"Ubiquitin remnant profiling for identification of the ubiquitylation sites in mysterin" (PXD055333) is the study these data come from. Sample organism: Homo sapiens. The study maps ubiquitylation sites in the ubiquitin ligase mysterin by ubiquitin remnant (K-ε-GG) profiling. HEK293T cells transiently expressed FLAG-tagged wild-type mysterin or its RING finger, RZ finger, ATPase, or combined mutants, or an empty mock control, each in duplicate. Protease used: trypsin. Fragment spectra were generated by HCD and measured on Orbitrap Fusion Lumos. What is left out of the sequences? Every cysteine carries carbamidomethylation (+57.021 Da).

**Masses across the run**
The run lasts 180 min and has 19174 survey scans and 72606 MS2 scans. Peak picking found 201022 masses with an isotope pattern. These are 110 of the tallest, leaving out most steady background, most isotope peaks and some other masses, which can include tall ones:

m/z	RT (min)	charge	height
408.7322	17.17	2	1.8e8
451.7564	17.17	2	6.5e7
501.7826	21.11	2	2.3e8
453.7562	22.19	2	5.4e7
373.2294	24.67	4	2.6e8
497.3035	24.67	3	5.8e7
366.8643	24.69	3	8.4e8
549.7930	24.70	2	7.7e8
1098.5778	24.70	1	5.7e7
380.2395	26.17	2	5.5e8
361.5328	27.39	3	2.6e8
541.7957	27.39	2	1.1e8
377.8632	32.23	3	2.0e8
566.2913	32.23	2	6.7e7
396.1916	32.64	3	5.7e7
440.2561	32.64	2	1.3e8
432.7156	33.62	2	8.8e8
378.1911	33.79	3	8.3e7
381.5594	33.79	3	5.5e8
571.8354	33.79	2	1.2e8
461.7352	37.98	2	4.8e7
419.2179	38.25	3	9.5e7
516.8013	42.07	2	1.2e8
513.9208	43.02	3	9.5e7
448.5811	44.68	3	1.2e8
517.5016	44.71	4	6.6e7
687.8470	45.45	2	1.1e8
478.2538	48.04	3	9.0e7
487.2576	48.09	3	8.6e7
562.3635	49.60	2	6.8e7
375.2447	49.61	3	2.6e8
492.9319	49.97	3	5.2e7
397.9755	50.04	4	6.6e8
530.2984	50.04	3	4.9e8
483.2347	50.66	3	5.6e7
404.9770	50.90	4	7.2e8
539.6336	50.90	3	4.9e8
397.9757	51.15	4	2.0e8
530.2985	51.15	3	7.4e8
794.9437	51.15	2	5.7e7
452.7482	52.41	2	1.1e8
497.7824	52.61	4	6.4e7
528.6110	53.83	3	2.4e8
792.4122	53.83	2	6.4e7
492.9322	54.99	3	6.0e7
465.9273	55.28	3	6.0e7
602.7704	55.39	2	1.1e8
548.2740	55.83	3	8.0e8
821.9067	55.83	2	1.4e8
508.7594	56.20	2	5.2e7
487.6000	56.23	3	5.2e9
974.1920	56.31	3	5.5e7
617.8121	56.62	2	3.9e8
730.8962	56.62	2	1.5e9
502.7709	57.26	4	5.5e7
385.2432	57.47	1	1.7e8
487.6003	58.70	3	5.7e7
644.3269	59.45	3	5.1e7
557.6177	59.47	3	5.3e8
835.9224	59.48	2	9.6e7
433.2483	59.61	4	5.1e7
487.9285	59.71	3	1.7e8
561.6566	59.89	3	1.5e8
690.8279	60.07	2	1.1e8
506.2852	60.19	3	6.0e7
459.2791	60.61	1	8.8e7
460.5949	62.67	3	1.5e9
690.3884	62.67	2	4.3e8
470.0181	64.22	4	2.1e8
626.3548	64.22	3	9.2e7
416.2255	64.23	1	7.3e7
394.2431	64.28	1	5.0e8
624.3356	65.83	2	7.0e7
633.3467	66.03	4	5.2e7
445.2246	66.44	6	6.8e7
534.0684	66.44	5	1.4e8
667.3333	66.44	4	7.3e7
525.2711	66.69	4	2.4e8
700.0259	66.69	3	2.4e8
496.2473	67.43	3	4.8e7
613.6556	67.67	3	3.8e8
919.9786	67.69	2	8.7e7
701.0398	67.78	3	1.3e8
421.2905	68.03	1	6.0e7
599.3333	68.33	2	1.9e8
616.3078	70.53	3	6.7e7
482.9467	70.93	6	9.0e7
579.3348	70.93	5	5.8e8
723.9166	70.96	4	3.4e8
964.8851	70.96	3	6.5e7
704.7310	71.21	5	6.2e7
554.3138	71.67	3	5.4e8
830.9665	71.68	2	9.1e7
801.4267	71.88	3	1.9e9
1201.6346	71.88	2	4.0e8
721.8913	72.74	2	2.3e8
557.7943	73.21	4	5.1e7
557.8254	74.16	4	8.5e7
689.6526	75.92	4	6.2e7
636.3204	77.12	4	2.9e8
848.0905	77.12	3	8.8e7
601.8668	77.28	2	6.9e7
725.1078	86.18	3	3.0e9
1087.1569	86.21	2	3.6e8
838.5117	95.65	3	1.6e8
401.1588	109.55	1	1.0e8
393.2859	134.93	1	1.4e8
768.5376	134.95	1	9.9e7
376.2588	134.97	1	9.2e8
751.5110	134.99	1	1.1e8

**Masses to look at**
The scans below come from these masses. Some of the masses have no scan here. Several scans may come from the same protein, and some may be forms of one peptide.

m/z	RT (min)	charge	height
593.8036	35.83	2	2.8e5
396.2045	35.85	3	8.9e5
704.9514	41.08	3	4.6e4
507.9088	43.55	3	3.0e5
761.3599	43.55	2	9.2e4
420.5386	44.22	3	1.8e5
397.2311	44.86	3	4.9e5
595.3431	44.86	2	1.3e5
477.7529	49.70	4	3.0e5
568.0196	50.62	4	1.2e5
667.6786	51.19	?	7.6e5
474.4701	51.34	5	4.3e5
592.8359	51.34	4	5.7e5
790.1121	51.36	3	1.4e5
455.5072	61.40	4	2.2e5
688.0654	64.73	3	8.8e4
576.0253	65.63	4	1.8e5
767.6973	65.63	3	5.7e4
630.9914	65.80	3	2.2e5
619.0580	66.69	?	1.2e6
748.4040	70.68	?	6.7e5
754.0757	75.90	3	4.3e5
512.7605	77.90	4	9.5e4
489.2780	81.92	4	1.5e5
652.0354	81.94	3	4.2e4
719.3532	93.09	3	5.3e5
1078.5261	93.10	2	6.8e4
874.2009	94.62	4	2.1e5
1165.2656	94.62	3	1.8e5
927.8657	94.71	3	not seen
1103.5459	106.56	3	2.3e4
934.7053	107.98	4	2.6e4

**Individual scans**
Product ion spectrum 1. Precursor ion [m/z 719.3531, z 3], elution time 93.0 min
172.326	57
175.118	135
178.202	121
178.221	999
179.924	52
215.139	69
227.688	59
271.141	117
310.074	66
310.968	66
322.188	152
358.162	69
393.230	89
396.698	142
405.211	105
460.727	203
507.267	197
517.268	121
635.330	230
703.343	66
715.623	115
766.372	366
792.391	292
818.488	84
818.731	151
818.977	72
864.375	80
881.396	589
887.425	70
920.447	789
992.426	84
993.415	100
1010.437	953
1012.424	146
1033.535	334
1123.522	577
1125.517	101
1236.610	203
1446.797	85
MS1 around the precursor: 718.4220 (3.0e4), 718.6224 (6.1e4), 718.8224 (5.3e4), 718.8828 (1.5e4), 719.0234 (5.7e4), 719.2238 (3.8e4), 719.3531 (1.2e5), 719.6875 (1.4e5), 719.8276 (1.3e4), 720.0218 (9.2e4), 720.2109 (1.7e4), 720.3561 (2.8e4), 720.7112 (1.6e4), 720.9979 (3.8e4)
What it could be: {"IK(+114.04)SDYAQLLEDMQNAFR": "99%"}
Source protein: V-type proton ATPase catalytic subunit A (ATP6V1A, P38606)
What each peak is:
ion	m/z
y1	175.12
y2	322.19
LED internal	358.16
y3	393.23
b6^2	396.70
b7^2	460.73
y4	507.27
b8^2	517.27
y5	635.33
b5-18	703.34
y6	766.37
b6	792.39
y7-17	864.38
y7	881.40
b7	920.45
y8-18	992.43
y8-17	993.42
y8	1010.44
b8	1033.54
y9	1123.52
y10	1236.61

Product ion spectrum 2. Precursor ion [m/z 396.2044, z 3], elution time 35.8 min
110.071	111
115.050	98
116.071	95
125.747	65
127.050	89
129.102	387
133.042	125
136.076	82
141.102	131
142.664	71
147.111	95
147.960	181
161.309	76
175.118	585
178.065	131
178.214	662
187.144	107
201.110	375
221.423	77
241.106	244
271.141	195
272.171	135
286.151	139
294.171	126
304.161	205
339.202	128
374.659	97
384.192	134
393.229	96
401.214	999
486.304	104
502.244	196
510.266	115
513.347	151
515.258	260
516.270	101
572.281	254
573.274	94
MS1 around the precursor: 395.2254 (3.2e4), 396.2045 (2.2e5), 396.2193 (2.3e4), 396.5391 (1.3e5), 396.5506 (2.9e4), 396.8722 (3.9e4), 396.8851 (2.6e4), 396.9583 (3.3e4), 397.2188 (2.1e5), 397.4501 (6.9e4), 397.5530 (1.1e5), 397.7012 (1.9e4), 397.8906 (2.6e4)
What it could be: {"VK(+114.04)CLGNPER": "99%"}
Source protein: V-type proton ATPase catalytic subunit A (ATP6V1A, P38606)
What each peak is:
ion	m/z
C(cam) immonium	133.04
y1	175.12
y3^2	201.11
y2-18	286.15
y2	304.16
y3	401.21
b3	502.24
y4	515.26
y5	572.28

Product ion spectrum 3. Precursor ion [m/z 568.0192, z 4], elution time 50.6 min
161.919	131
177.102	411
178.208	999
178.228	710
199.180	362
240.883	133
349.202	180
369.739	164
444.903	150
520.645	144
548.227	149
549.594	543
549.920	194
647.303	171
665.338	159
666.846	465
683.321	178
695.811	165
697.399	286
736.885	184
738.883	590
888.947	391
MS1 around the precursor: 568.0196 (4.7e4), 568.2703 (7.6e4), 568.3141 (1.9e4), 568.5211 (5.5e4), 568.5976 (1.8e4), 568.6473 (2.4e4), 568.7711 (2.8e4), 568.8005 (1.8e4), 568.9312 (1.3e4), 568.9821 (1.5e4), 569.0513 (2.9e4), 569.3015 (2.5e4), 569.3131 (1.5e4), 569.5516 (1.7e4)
What it could be: {"GFCQDESIYK(+114.04)TEPRPEAK": "60%"}
Source protein: DNA topoisomerase 2-binding protein 1 (TOPBP1, Q92547), if the peptide is right
What each peak is:
ion	m/z
a2	177.10
y6^2	349.20
y10^3	444.90
y10^2	666.85
y6	697.40
y14^2	888.95

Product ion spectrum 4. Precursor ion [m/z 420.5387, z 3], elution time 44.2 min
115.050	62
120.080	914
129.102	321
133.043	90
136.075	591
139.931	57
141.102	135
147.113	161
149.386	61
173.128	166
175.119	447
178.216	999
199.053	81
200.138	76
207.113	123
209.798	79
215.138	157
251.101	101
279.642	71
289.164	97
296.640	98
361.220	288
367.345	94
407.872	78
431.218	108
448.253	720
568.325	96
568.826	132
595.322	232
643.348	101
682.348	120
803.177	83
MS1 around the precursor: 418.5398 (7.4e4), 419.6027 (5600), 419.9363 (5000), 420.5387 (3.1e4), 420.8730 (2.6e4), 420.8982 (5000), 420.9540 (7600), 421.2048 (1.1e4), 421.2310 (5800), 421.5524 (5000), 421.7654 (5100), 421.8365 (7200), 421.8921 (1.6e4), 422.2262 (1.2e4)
What it could be: {"GK(+114.04)DYSFSSVR": "95%"}
Source protein: Tetratricopeptide repeat protein 5 (TTC5, Q8N0Z6)
What each peak is:
ion	m/z
F immonium	120.08
Y immonium	136.08
y1	175.12
YS internal	251.10
y3	361.22
y4	448.25
y5	595.32
y6	682.35

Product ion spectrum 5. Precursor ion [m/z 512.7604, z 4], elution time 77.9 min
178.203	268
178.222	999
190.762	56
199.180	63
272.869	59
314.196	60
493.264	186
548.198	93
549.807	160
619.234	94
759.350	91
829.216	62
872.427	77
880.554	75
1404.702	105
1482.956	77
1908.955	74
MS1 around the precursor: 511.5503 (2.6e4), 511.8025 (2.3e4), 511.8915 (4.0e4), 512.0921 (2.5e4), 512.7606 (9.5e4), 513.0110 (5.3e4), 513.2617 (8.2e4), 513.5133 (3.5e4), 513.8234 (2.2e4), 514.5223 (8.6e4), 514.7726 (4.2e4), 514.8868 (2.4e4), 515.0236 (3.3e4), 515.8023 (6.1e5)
What it could be: {"EGSYEAAK(+114.04)ILLDHFANR": "45%", "EGSYEAAK(+114.04)LLLDHFANR": "45%"}
I/L variants: identical fragment masses.
Source protein: Neurogenic locus notch homolog protein 2 (NOTCH2, Q04721) (or a close relative)
What each peak is under the best match:
ion	m/z
y8^2	493.26
b5-18	548.20
y9^2	549.81
b6-18	619.23
y6	759.35
y7	872.43
b12	1404.70

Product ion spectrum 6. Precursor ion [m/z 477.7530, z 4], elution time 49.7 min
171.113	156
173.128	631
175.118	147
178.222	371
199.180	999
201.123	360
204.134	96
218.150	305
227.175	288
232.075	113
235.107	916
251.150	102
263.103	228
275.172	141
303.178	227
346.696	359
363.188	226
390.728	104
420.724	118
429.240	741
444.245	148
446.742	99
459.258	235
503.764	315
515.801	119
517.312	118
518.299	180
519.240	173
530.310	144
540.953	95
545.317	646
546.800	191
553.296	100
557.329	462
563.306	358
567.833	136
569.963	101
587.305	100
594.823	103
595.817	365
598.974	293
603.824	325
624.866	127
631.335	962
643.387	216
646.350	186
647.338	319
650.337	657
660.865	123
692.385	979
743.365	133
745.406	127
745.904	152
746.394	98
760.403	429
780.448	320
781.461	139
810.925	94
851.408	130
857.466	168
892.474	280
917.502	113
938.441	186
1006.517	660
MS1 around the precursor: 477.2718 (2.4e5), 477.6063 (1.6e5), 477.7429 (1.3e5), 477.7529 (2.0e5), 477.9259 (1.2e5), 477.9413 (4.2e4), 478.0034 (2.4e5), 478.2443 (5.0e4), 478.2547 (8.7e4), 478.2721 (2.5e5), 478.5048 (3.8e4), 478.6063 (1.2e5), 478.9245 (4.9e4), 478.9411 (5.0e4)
What it could be: {"LSSMK(+114.04)FKDPLKDGEAK": "75%", "LSSMKFK(+114.04)DPLKDGEAK": "20%"}
Positional isomers that this scan does not fully resolve.
Source protein: V-type proton ATPase catalytic subunit A (ATP6V1A, P38606)
What each peak is under the best match:
ion	m/z
a2	173.13
b2	201.12
y2	218.15
y8-17^2	420.72
y8^2	429.24
y5	519.24
y13^3	540.95
y14^3	569.96
y15^3	598.97
b10^2	631.34
y6	647.34
y12^2	745.41
y12^2 iso1	745.90
y13^2	810.93
y8	857.47

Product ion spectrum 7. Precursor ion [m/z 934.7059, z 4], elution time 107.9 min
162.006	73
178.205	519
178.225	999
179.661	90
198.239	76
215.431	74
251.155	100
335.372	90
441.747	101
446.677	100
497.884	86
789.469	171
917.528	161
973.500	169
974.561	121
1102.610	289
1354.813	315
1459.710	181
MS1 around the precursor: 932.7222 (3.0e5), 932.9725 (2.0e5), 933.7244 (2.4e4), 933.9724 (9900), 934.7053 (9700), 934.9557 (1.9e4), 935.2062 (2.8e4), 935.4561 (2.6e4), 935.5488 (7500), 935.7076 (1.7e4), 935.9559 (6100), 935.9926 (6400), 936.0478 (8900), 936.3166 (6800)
What it could be: {"GLCDNMEPETFLDHEMVFLLK(+114.04)GQQASPFVLR": "60%"}
Source protein: Mediator of RNA polymerase II transcription subunit 18 (MED18, Q9BUE0), if the peptide is right
What each peak is:
ion	m/z
y7	789.47
y8	917.53
y16^2	974.56
y10	1102.61

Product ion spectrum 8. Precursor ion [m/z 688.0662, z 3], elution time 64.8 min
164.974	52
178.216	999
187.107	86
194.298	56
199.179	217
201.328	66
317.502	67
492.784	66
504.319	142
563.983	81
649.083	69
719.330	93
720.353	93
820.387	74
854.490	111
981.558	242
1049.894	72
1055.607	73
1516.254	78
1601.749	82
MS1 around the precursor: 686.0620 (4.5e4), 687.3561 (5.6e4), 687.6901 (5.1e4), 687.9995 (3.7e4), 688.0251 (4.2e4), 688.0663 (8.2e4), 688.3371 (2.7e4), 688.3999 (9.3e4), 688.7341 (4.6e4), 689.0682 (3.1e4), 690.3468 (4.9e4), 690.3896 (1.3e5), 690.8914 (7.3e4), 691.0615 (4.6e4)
What it could be: {"LLQSGGAK(+114.04)VLPGHSVPLFK": "60%"}
Source protein: DNA topoisomerase 2-binding protein 1 (TOPBP1, Q92547), if the peptide is right
What each peak is:
ion	m/z
a2	199.18
y4	504.32
y16^2	854.49
y9	981.56

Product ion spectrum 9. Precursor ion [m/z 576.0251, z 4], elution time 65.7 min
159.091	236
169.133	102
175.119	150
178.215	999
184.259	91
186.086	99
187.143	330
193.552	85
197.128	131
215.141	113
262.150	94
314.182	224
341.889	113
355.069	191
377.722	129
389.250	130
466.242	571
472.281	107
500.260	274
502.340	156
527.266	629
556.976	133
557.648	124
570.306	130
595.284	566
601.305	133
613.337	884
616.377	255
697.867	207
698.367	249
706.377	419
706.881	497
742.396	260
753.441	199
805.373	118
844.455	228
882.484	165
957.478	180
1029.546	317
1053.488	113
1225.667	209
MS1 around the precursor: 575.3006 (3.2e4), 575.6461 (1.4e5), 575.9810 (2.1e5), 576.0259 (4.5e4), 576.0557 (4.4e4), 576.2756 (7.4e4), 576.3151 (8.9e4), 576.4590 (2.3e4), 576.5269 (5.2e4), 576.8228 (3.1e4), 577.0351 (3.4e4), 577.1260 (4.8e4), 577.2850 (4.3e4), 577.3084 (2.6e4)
What it could be: {"ATLHK(+114.04)YEESYGEALEGFSR": "90%"}
Source protein: Tetratricopeptide repeat protein 5 (TTC5, Q8N0Z6)
What each peak is:
ion	m/z
y1	175.12
y2	262.15
y4	466.24
y5	595.28
b7	957.48

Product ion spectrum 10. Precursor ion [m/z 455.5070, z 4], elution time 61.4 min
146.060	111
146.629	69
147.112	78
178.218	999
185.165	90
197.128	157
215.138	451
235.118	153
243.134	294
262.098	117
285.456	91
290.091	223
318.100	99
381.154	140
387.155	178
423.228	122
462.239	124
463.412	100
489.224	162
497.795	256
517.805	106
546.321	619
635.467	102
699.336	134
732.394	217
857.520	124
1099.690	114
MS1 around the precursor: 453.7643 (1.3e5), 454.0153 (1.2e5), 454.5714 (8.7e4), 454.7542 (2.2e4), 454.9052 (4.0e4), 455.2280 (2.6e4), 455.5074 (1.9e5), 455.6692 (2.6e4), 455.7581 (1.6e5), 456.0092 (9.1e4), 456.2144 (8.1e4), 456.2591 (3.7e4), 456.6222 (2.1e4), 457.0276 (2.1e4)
What it could be: {"IELGDVTPHNIK(+114.04)QLK": "85%"}
Source protein: N-alpha-acetyltransferase 50 (NAA50, Q9GZZ1)
What each peak is:
ion	m/z
y1	147.11
a2	215.14
b2	243.13
y7^2	497.80
y8^2	546.32
y12^2	732.39
y6	857.52

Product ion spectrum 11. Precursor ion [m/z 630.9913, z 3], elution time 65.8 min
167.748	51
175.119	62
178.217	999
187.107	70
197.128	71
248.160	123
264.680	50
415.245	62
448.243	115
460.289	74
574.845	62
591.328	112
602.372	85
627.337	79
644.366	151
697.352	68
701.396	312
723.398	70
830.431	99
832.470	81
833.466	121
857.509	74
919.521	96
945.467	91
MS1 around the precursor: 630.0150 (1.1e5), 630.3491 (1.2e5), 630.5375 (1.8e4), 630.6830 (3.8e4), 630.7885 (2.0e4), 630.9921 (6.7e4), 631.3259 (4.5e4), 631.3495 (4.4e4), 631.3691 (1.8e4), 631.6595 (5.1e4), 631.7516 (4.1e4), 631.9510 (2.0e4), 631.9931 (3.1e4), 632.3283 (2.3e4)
What it could be: {"VK(+114.04)FLVMNDEGPVAETK": "99%"}
Source protein: Uroplakin-3b-like protein 1 (UPK3BL1, B0FP48)
What each peak is:
ion	m/z
y2	248.16
y4	448.24
b4	602.37
y6-17	627.34
y6	644.37
y7	701.40
y8	830.43
b6	832.47
y9	945.47

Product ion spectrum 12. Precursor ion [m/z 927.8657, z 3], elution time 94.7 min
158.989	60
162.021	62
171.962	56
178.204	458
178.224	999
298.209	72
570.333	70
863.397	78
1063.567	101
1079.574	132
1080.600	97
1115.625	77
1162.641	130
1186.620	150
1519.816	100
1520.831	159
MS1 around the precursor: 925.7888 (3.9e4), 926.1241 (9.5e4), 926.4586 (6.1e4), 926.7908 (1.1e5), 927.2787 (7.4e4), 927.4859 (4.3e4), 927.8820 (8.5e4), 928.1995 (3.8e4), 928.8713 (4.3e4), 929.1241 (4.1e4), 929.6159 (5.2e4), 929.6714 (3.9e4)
What it could be: {"AIILAAAPGEK(+114.04)LPLFPEPLHVFAPR": "60%"}
Source protein: DNA (cytosine-5)-methyltransferase 1 (DNMT1, P26358), if the peptide is right
What each peak is:
ion	m/z
b3	298.21
y18^2	1079.57
y10	1162.64
y13	1519.82
y13 iso1	1520.83

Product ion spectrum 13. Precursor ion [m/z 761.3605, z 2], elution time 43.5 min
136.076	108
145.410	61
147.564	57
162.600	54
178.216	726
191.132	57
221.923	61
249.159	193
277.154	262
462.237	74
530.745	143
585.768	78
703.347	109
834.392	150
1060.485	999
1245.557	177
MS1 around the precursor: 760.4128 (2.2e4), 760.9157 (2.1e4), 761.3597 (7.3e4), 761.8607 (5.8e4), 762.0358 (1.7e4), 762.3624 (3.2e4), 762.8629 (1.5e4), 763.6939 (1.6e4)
What it could be: {"YLGQPEMGDK(+114.04)NR": "90%"}
Source protein: Mediator of RNA polymerase II transcription subunit 18 (MED18, Q9BUE0)
What each peak is:
ion	m/z
Y immonium	136.08
a2	249.16
b2	277.15
b4	462.24
y8^2	530.75
y9-18^2	585.77
y5	703.35
y6	834.39
y8	1060.49
y10	1245.56

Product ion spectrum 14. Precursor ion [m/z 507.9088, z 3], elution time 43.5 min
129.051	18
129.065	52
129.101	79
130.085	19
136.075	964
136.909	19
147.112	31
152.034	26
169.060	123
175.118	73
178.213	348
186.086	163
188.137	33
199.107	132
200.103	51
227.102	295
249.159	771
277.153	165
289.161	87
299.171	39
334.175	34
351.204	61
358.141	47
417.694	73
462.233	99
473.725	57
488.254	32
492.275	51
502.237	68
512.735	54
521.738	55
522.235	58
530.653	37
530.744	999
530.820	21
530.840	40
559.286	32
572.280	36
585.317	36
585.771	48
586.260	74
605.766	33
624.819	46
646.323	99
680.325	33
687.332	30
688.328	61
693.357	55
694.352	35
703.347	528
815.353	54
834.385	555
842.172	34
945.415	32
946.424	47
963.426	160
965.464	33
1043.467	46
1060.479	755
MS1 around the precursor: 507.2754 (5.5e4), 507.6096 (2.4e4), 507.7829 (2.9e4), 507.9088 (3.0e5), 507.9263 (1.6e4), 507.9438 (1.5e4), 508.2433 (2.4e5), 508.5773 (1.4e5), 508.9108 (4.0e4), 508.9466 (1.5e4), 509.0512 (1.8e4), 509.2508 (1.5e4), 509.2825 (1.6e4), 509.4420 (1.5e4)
Same neutral mass as scan 13, in a different charge state and at about the same time. Recurring here: scan 13's b2, b4, y5, y6, y8 and y8^2.
What it could be: {"YLGQPEMGDK(+114.04)NR": "99%"}
Source protein: Mediator of RNA polymerase II transcription subunit 18 (MED18, Q9BUE0)
What each peak is:
ion	m/z
Y immonium	136.08
y1	175.12
GQ internal	186.09
PE-28 internal	199.11
PE internal	227.10
a2	249.16
b2	277.15
y2	289.16
LGQ internal	299.17
b3	334.18
PEM internal	358.14
y6^2	417.69
b4	462.23
parent-17^3	502.24
y8-18^2	521.74
y8-17^2	522.24
y8^2	530.74
b5	559.29
y9-18^2	585.77
y9-17^2	586.26
y4	646.32
b6	688.33
y5	703.35
y6	834.39
y7-18	945.42
y7	963.43
y8	1060.48

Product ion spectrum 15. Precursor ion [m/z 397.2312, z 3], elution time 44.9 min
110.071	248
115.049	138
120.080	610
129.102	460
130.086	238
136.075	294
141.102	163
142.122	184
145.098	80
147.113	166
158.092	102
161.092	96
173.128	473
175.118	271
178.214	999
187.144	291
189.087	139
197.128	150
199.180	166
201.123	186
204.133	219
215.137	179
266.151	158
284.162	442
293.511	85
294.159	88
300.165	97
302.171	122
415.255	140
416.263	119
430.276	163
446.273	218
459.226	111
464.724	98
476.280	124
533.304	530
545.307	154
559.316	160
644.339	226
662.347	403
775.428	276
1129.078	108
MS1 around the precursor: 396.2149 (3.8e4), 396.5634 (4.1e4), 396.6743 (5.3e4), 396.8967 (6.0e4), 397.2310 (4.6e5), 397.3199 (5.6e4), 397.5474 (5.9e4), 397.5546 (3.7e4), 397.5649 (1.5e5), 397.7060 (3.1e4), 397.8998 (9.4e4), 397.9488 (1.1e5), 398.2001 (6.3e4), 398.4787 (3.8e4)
What it could be: {"LTSLLESK(+114.04)GK": "99%"}
Source protein: Tetratricopeptide repeat protein 5 (TTC5, Q8N0Z6)
What each peak is:
ion	m/z
y1-18	129.10
y1-17	130.09
y1	147.11
a2	187.14
b2-18	197.13
y2	204.13
b2	215.14
b3-18	284.16
b3	302.17
b4	415.26
y3	446.27
y4	533.30
y5-18	644.34
y5	662.35
y6	775.43

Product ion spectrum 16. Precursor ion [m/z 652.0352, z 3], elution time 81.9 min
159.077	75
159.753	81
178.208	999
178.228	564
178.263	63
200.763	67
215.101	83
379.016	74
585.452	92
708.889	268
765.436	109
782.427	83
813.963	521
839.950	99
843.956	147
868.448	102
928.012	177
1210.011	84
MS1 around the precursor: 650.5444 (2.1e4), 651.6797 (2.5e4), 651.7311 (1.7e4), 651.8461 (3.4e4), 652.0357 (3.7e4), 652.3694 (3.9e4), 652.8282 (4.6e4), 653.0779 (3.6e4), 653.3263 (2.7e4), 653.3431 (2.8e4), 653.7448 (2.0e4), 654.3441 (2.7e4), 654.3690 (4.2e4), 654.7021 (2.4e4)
What it could be: {"VDLPLAVLSK(+114.04)MDINRR": "90%"}
Source protein: dCTP pyrophosphatase 1 (DCTPP1, Q9H773)
What each peak is:
ion	m/z
b2	215.10
y11^2	708.89
y12^2	765.44
y13^2	813.96
y15^2	928.01

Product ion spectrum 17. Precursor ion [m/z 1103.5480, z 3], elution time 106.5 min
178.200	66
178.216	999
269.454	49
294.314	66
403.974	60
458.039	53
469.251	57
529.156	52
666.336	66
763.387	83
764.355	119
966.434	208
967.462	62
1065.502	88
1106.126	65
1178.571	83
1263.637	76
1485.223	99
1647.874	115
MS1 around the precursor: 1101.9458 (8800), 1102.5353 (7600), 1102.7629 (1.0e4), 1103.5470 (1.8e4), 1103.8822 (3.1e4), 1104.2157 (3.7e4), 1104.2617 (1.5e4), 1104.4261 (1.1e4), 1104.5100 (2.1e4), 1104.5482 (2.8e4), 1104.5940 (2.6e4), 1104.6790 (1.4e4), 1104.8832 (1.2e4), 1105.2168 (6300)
What it could be: {"LNNPGSTVFTEDCNILLK(+114.04)LVMAGETTNSR": "60%"}
Source protein: DNA (cytosine-5)-methyltransferase 1 (DNMT1, P26358), if the peptide is right
What each peak is:
ion	m/z
y7	764.36
y9	966.43
y10	1065.50

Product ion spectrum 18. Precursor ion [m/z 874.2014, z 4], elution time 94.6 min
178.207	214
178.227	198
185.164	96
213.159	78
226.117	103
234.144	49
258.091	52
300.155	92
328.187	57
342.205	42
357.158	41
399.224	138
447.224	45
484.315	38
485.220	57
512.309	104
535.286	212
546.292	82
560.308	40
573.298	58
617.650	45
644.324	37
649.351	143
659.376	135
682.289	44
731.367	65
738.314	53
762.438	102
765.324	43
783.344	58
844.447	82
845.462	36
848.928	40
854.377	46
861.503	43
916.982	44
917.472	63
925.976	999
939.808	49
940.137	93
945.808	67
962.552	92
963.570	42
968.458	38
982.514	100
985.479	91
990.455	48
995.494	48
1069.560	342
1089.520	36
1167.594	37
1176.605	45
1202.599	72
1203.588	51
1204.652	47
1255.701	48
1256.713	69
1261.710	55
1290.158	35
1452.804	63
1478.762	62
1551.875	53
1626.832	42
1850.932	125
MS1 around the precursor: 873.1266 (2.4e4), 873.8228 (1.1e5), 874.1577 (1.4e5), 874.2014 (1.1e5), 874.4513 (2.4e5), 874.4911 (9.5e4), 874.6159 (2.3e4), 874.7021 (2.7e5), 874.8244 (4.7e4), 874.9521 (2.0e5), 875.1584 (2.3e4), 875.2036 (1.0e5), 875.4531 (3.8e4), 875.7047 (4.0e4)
What it could be: {"VLDALFPCVQGGTTAIPGAFGCGK(+114.04)TVISQSLSK": "90%"}
Source protein: V-type proton ATPase catalytic subunit A (ATP6V1A, P38606)
What each peak is:
ion	m/z
a2	185.16
b2	213.16
PGA internal	226.12
y2	234.14
PC internal	258.09
LDA internal	300.16
b3	328.19
PCV internal	357.16
b4	399.22
DALF internal	447.22
a5	484.32
PCVQ internal	485.22
b5	512.31
y17^3	617.65
y6	649.35
b6	659.38
y13-17^2	731.37
y7	762.44
y8	861.50
y17^2	925.98
y27^3	945.81
y9	962.55
y18^2	982.51
y23-17^2	1167.59
y11	1261.71
y13	1478.76
b16-17	1626.83
y17	1850.93

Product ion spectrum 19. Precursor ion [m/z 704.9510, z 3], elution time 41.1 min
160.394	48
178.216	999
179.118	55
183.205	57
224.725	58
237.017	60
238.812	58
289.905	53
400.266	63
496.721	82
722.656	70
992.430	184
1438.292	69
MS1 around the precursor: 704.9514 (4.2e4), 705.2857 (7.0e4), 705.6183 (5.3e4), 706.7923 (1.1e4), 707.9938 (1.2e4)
What it could be: {"CGVCEVCQQPECGK(+114.04)CK": "50%", "CGVCEVCQQPECGKCK(+114.04)": "5%"}
Positional isomers that this scan does not fully resolve.
Source protein: DNA (cytosine-5)-methyltransferase 1 (DNMT1, P26358), if the peptide is right
What each peak is under the best match:
ion	m/z
y7^2	496.72
y7	992.43

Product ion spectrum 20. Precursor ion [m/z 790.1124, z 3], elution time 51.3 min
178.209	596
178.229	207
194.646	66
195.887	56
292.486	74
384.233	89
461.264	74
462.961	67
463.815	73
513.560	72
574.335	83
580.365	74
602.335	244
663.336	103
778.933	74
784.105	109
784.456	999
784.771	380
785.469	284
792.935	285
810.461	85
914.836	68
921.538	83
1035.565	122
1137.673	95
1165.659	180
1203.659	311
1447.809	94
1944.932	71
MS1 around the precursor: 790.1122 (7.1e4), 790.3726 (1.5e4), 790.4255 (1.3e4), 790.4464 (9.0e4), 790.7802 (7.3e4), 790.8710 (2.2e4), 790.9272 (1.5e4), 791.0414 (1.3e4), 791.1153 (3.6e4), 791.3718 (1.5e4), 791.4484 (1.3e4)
What it could be: {"QVRPVTEK(+114.04)LPANHPLLTGQR": "90%"}
Source protein: V-type proton ATPase catalytic subunit A (ATP6V1A, P38606)
What each peak is:
ion	m/z
b3	384.23
y8^2	461.26
y5	574.34
b5	580.37
y11^2	602.34
parent-18^3	784.11
y7	784.46
b13^2	792.94
b7	810.46
y8	921.54
y9	1035.57
a9	1137.67
b9	1165.66
y11	1203.66
b12	1447.81

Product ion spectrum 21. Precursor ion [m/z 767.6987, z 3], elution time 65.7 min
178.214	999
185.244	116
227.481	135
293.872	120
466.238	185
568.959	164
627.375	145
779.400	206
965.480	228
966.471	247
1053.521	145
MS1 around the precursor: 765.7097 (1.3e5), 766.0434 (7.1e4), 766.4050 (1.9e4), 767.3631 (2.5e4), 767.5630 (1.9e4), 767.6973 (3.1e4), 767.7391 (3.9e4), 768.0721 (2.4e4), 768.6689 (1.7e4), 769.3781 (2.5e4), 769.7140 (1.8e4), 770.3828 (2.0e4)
What it could be: {"ATLHK(+114.04)YEESYGEALEGFSR": "60%"}
Source protein: Tetratricopeptide repeat protein 5 (TTC5, Q8N0Z6), if the peptide is right
What each peak is:
ion	m/z
y4	466.24
y7	779.40
y9	965.48

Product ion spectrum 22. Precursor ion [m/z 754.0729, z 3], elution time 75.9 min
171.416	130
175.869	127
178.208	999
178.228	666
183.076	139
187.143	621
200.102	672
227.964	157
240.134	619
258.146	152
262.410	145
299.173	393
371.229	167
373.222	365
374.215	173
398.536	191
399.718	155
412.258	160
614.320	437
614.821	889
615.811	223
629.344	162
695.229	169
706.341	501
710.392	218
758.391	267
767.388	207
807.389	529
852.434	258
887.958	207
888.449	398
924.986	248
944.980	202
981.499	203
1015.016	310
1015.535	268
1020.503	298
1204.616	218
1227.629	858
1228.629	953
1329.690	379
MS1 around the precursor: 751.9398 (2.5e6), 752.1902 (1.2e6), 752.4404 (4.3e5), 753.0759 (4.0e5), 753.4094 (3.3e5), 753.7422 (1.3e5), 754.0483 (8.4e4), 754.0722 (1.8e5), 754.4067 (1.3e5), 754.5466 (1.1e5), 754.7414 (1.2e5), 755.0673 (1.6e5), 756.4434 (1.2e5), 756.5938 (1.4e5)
What it could be: {"AQVLMLTGK(+114.04)ALNVTPDYSPK": "90%"}
Source protein: Tetratricopeptide repeat protein 5 (TTC5, Q8N0Z6)
What each peak is:
ion	m/z
b2-17	183.08
b2	200.10
b3	299.17
b4	412.26
y6	706.34
y7	807.39
y8-18	888.45
y16^2	924.99
y9	1020.50
y11	1204.62

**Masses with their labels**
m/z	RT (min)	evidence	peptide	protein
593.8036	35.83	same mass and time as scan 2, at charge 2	VK(+114.04)CLGNPER	ATP6V1A
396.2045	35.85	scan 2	VK(+114.04)CLGNPER	ATP6V1A
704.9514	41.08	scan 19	CGVCEVCQQPECGK(+114.04)CK (uncertain)	DNMT1, if the peptide is right
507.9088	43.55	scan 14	YLGQPEMGDK(+114.04)NR	MED18
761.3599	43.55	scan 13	YLGQPEMGDK(+114.04)NR	MED18
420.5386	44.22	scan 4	GK(+114.04)DYSFSSVR	TTC5
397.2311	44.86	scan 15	LTSLLESK(+114.04)GK	TTC5
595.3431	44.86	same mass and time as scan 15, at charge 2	LTSLLESK(+114.04)GK	TTC5
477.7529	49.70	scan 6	LSSMK(+114.04)FKDPLKDGEAK (site uncertain)	ATP6V1A
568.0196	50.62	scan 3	GFCQDESIYK(+114.04)TEPRPEAK (uncertain)	TOPBP1, if the peptide is right
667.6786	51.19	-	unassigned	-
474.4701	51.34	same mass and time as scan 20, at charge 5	QVRPVTEK(+114.04)LPANHPLLTGQR	ATP6V1A
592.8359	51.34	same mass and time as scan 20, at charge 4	QVRPVTEK(+114.04)LPANHPLLTGQR	ATP6V1A
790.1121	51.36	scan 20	QVRPVTEK(+114.04)LPANHPLLTGQR	ATP6V1A
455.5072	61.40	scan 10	IELGDVTPHNIK(+114.04)QLK	NAA50
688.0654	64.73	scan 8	LLQSGGAK(+114.04)VLPGHSVPLFK (uncertain)	TOPBP1, if the peptide is right
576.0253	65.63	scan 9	ATLHK(+114.04)YEESYGEALEGFSR	TTC5
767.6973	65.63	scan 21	ATLHK(+114.04)YEESYGEALEGFSR (uncertain)	TTC5, if the peptide is right
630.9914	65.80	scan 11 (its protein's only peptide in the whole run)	VK(+114.04)FLVMNDEGPVAETK	UPK3BL1 (rests on one peptide)
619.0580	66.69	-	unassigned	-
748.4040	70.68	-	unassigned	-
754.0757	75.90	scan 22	AQVLMLTGK(+114.04)ALNVTPDYSPK	TTC5
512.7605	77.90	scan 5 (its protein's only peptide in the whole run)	EGSYEAAK(+114.04)ILLDHFANR (I or L uncertain)	NOTCH2 (or a close relative) (rests on one peptide)
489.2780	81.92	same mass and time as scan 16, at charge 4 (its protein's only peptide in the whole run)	VDLPLAVLSK(+114.04)MDINRR	DCTPP1 (rests on one peptide)
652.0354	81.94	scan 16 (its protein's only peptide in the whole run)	VDLPLAVLSK(+114.04)MDINRR	DCTPP1 (rests on one peptide)
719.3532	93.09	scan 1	IK(+114.04)SDYAQLLEDMQNAFR	ATP6V1A
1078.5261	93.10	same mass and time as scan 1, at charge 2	IK(+114.04)SDYAQLLEDMQNAFR	ATP6V1A
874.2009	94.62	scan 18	VLDALFPCVQGGTTAIPGAFGCGK(+114.04)TVISQSLSK	ATP6V1A
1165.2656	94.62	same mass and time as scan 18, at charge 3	VLDALFPCVQGGTTAIPGAFGCGK(+114.04)TVISQSLSK	ATP6V1A
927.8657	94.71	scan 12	AIILAAAPGEK(+114.04)LPLFPEPLHVFAPR (uncertain)	DNMT1, if the peptide is right
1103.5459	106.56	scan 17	LNNPGSTVFTEDCNILLK(+114.04)LVMAGETTNSR (uncertain)	DNMT1, if the peptide is right
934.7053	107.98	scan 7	GLCDNMEPETFLDHEMVFLLK(+114.04)GQQASPFVLR (uncertain)	MED18, if the peptide is right

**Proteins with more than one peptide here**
- Scans 1, 2, 6, 18 and 20: 5 peptides of V-type proton ATPase catalytic subunit A (ATP6V1A, P38606). These scans cover residues 213-265, 392-400 and 581-613 of its 617 residues.
- Scans 4, 9, 15 and 22: 4 peptides of Tetratricopeptide repeat protein 5 (TTC5, Q8N0Z6). These scans cover residues 68-87, 231-249, 274-283 and 400-409 of its 440 residues. Scan 21 may belong here too.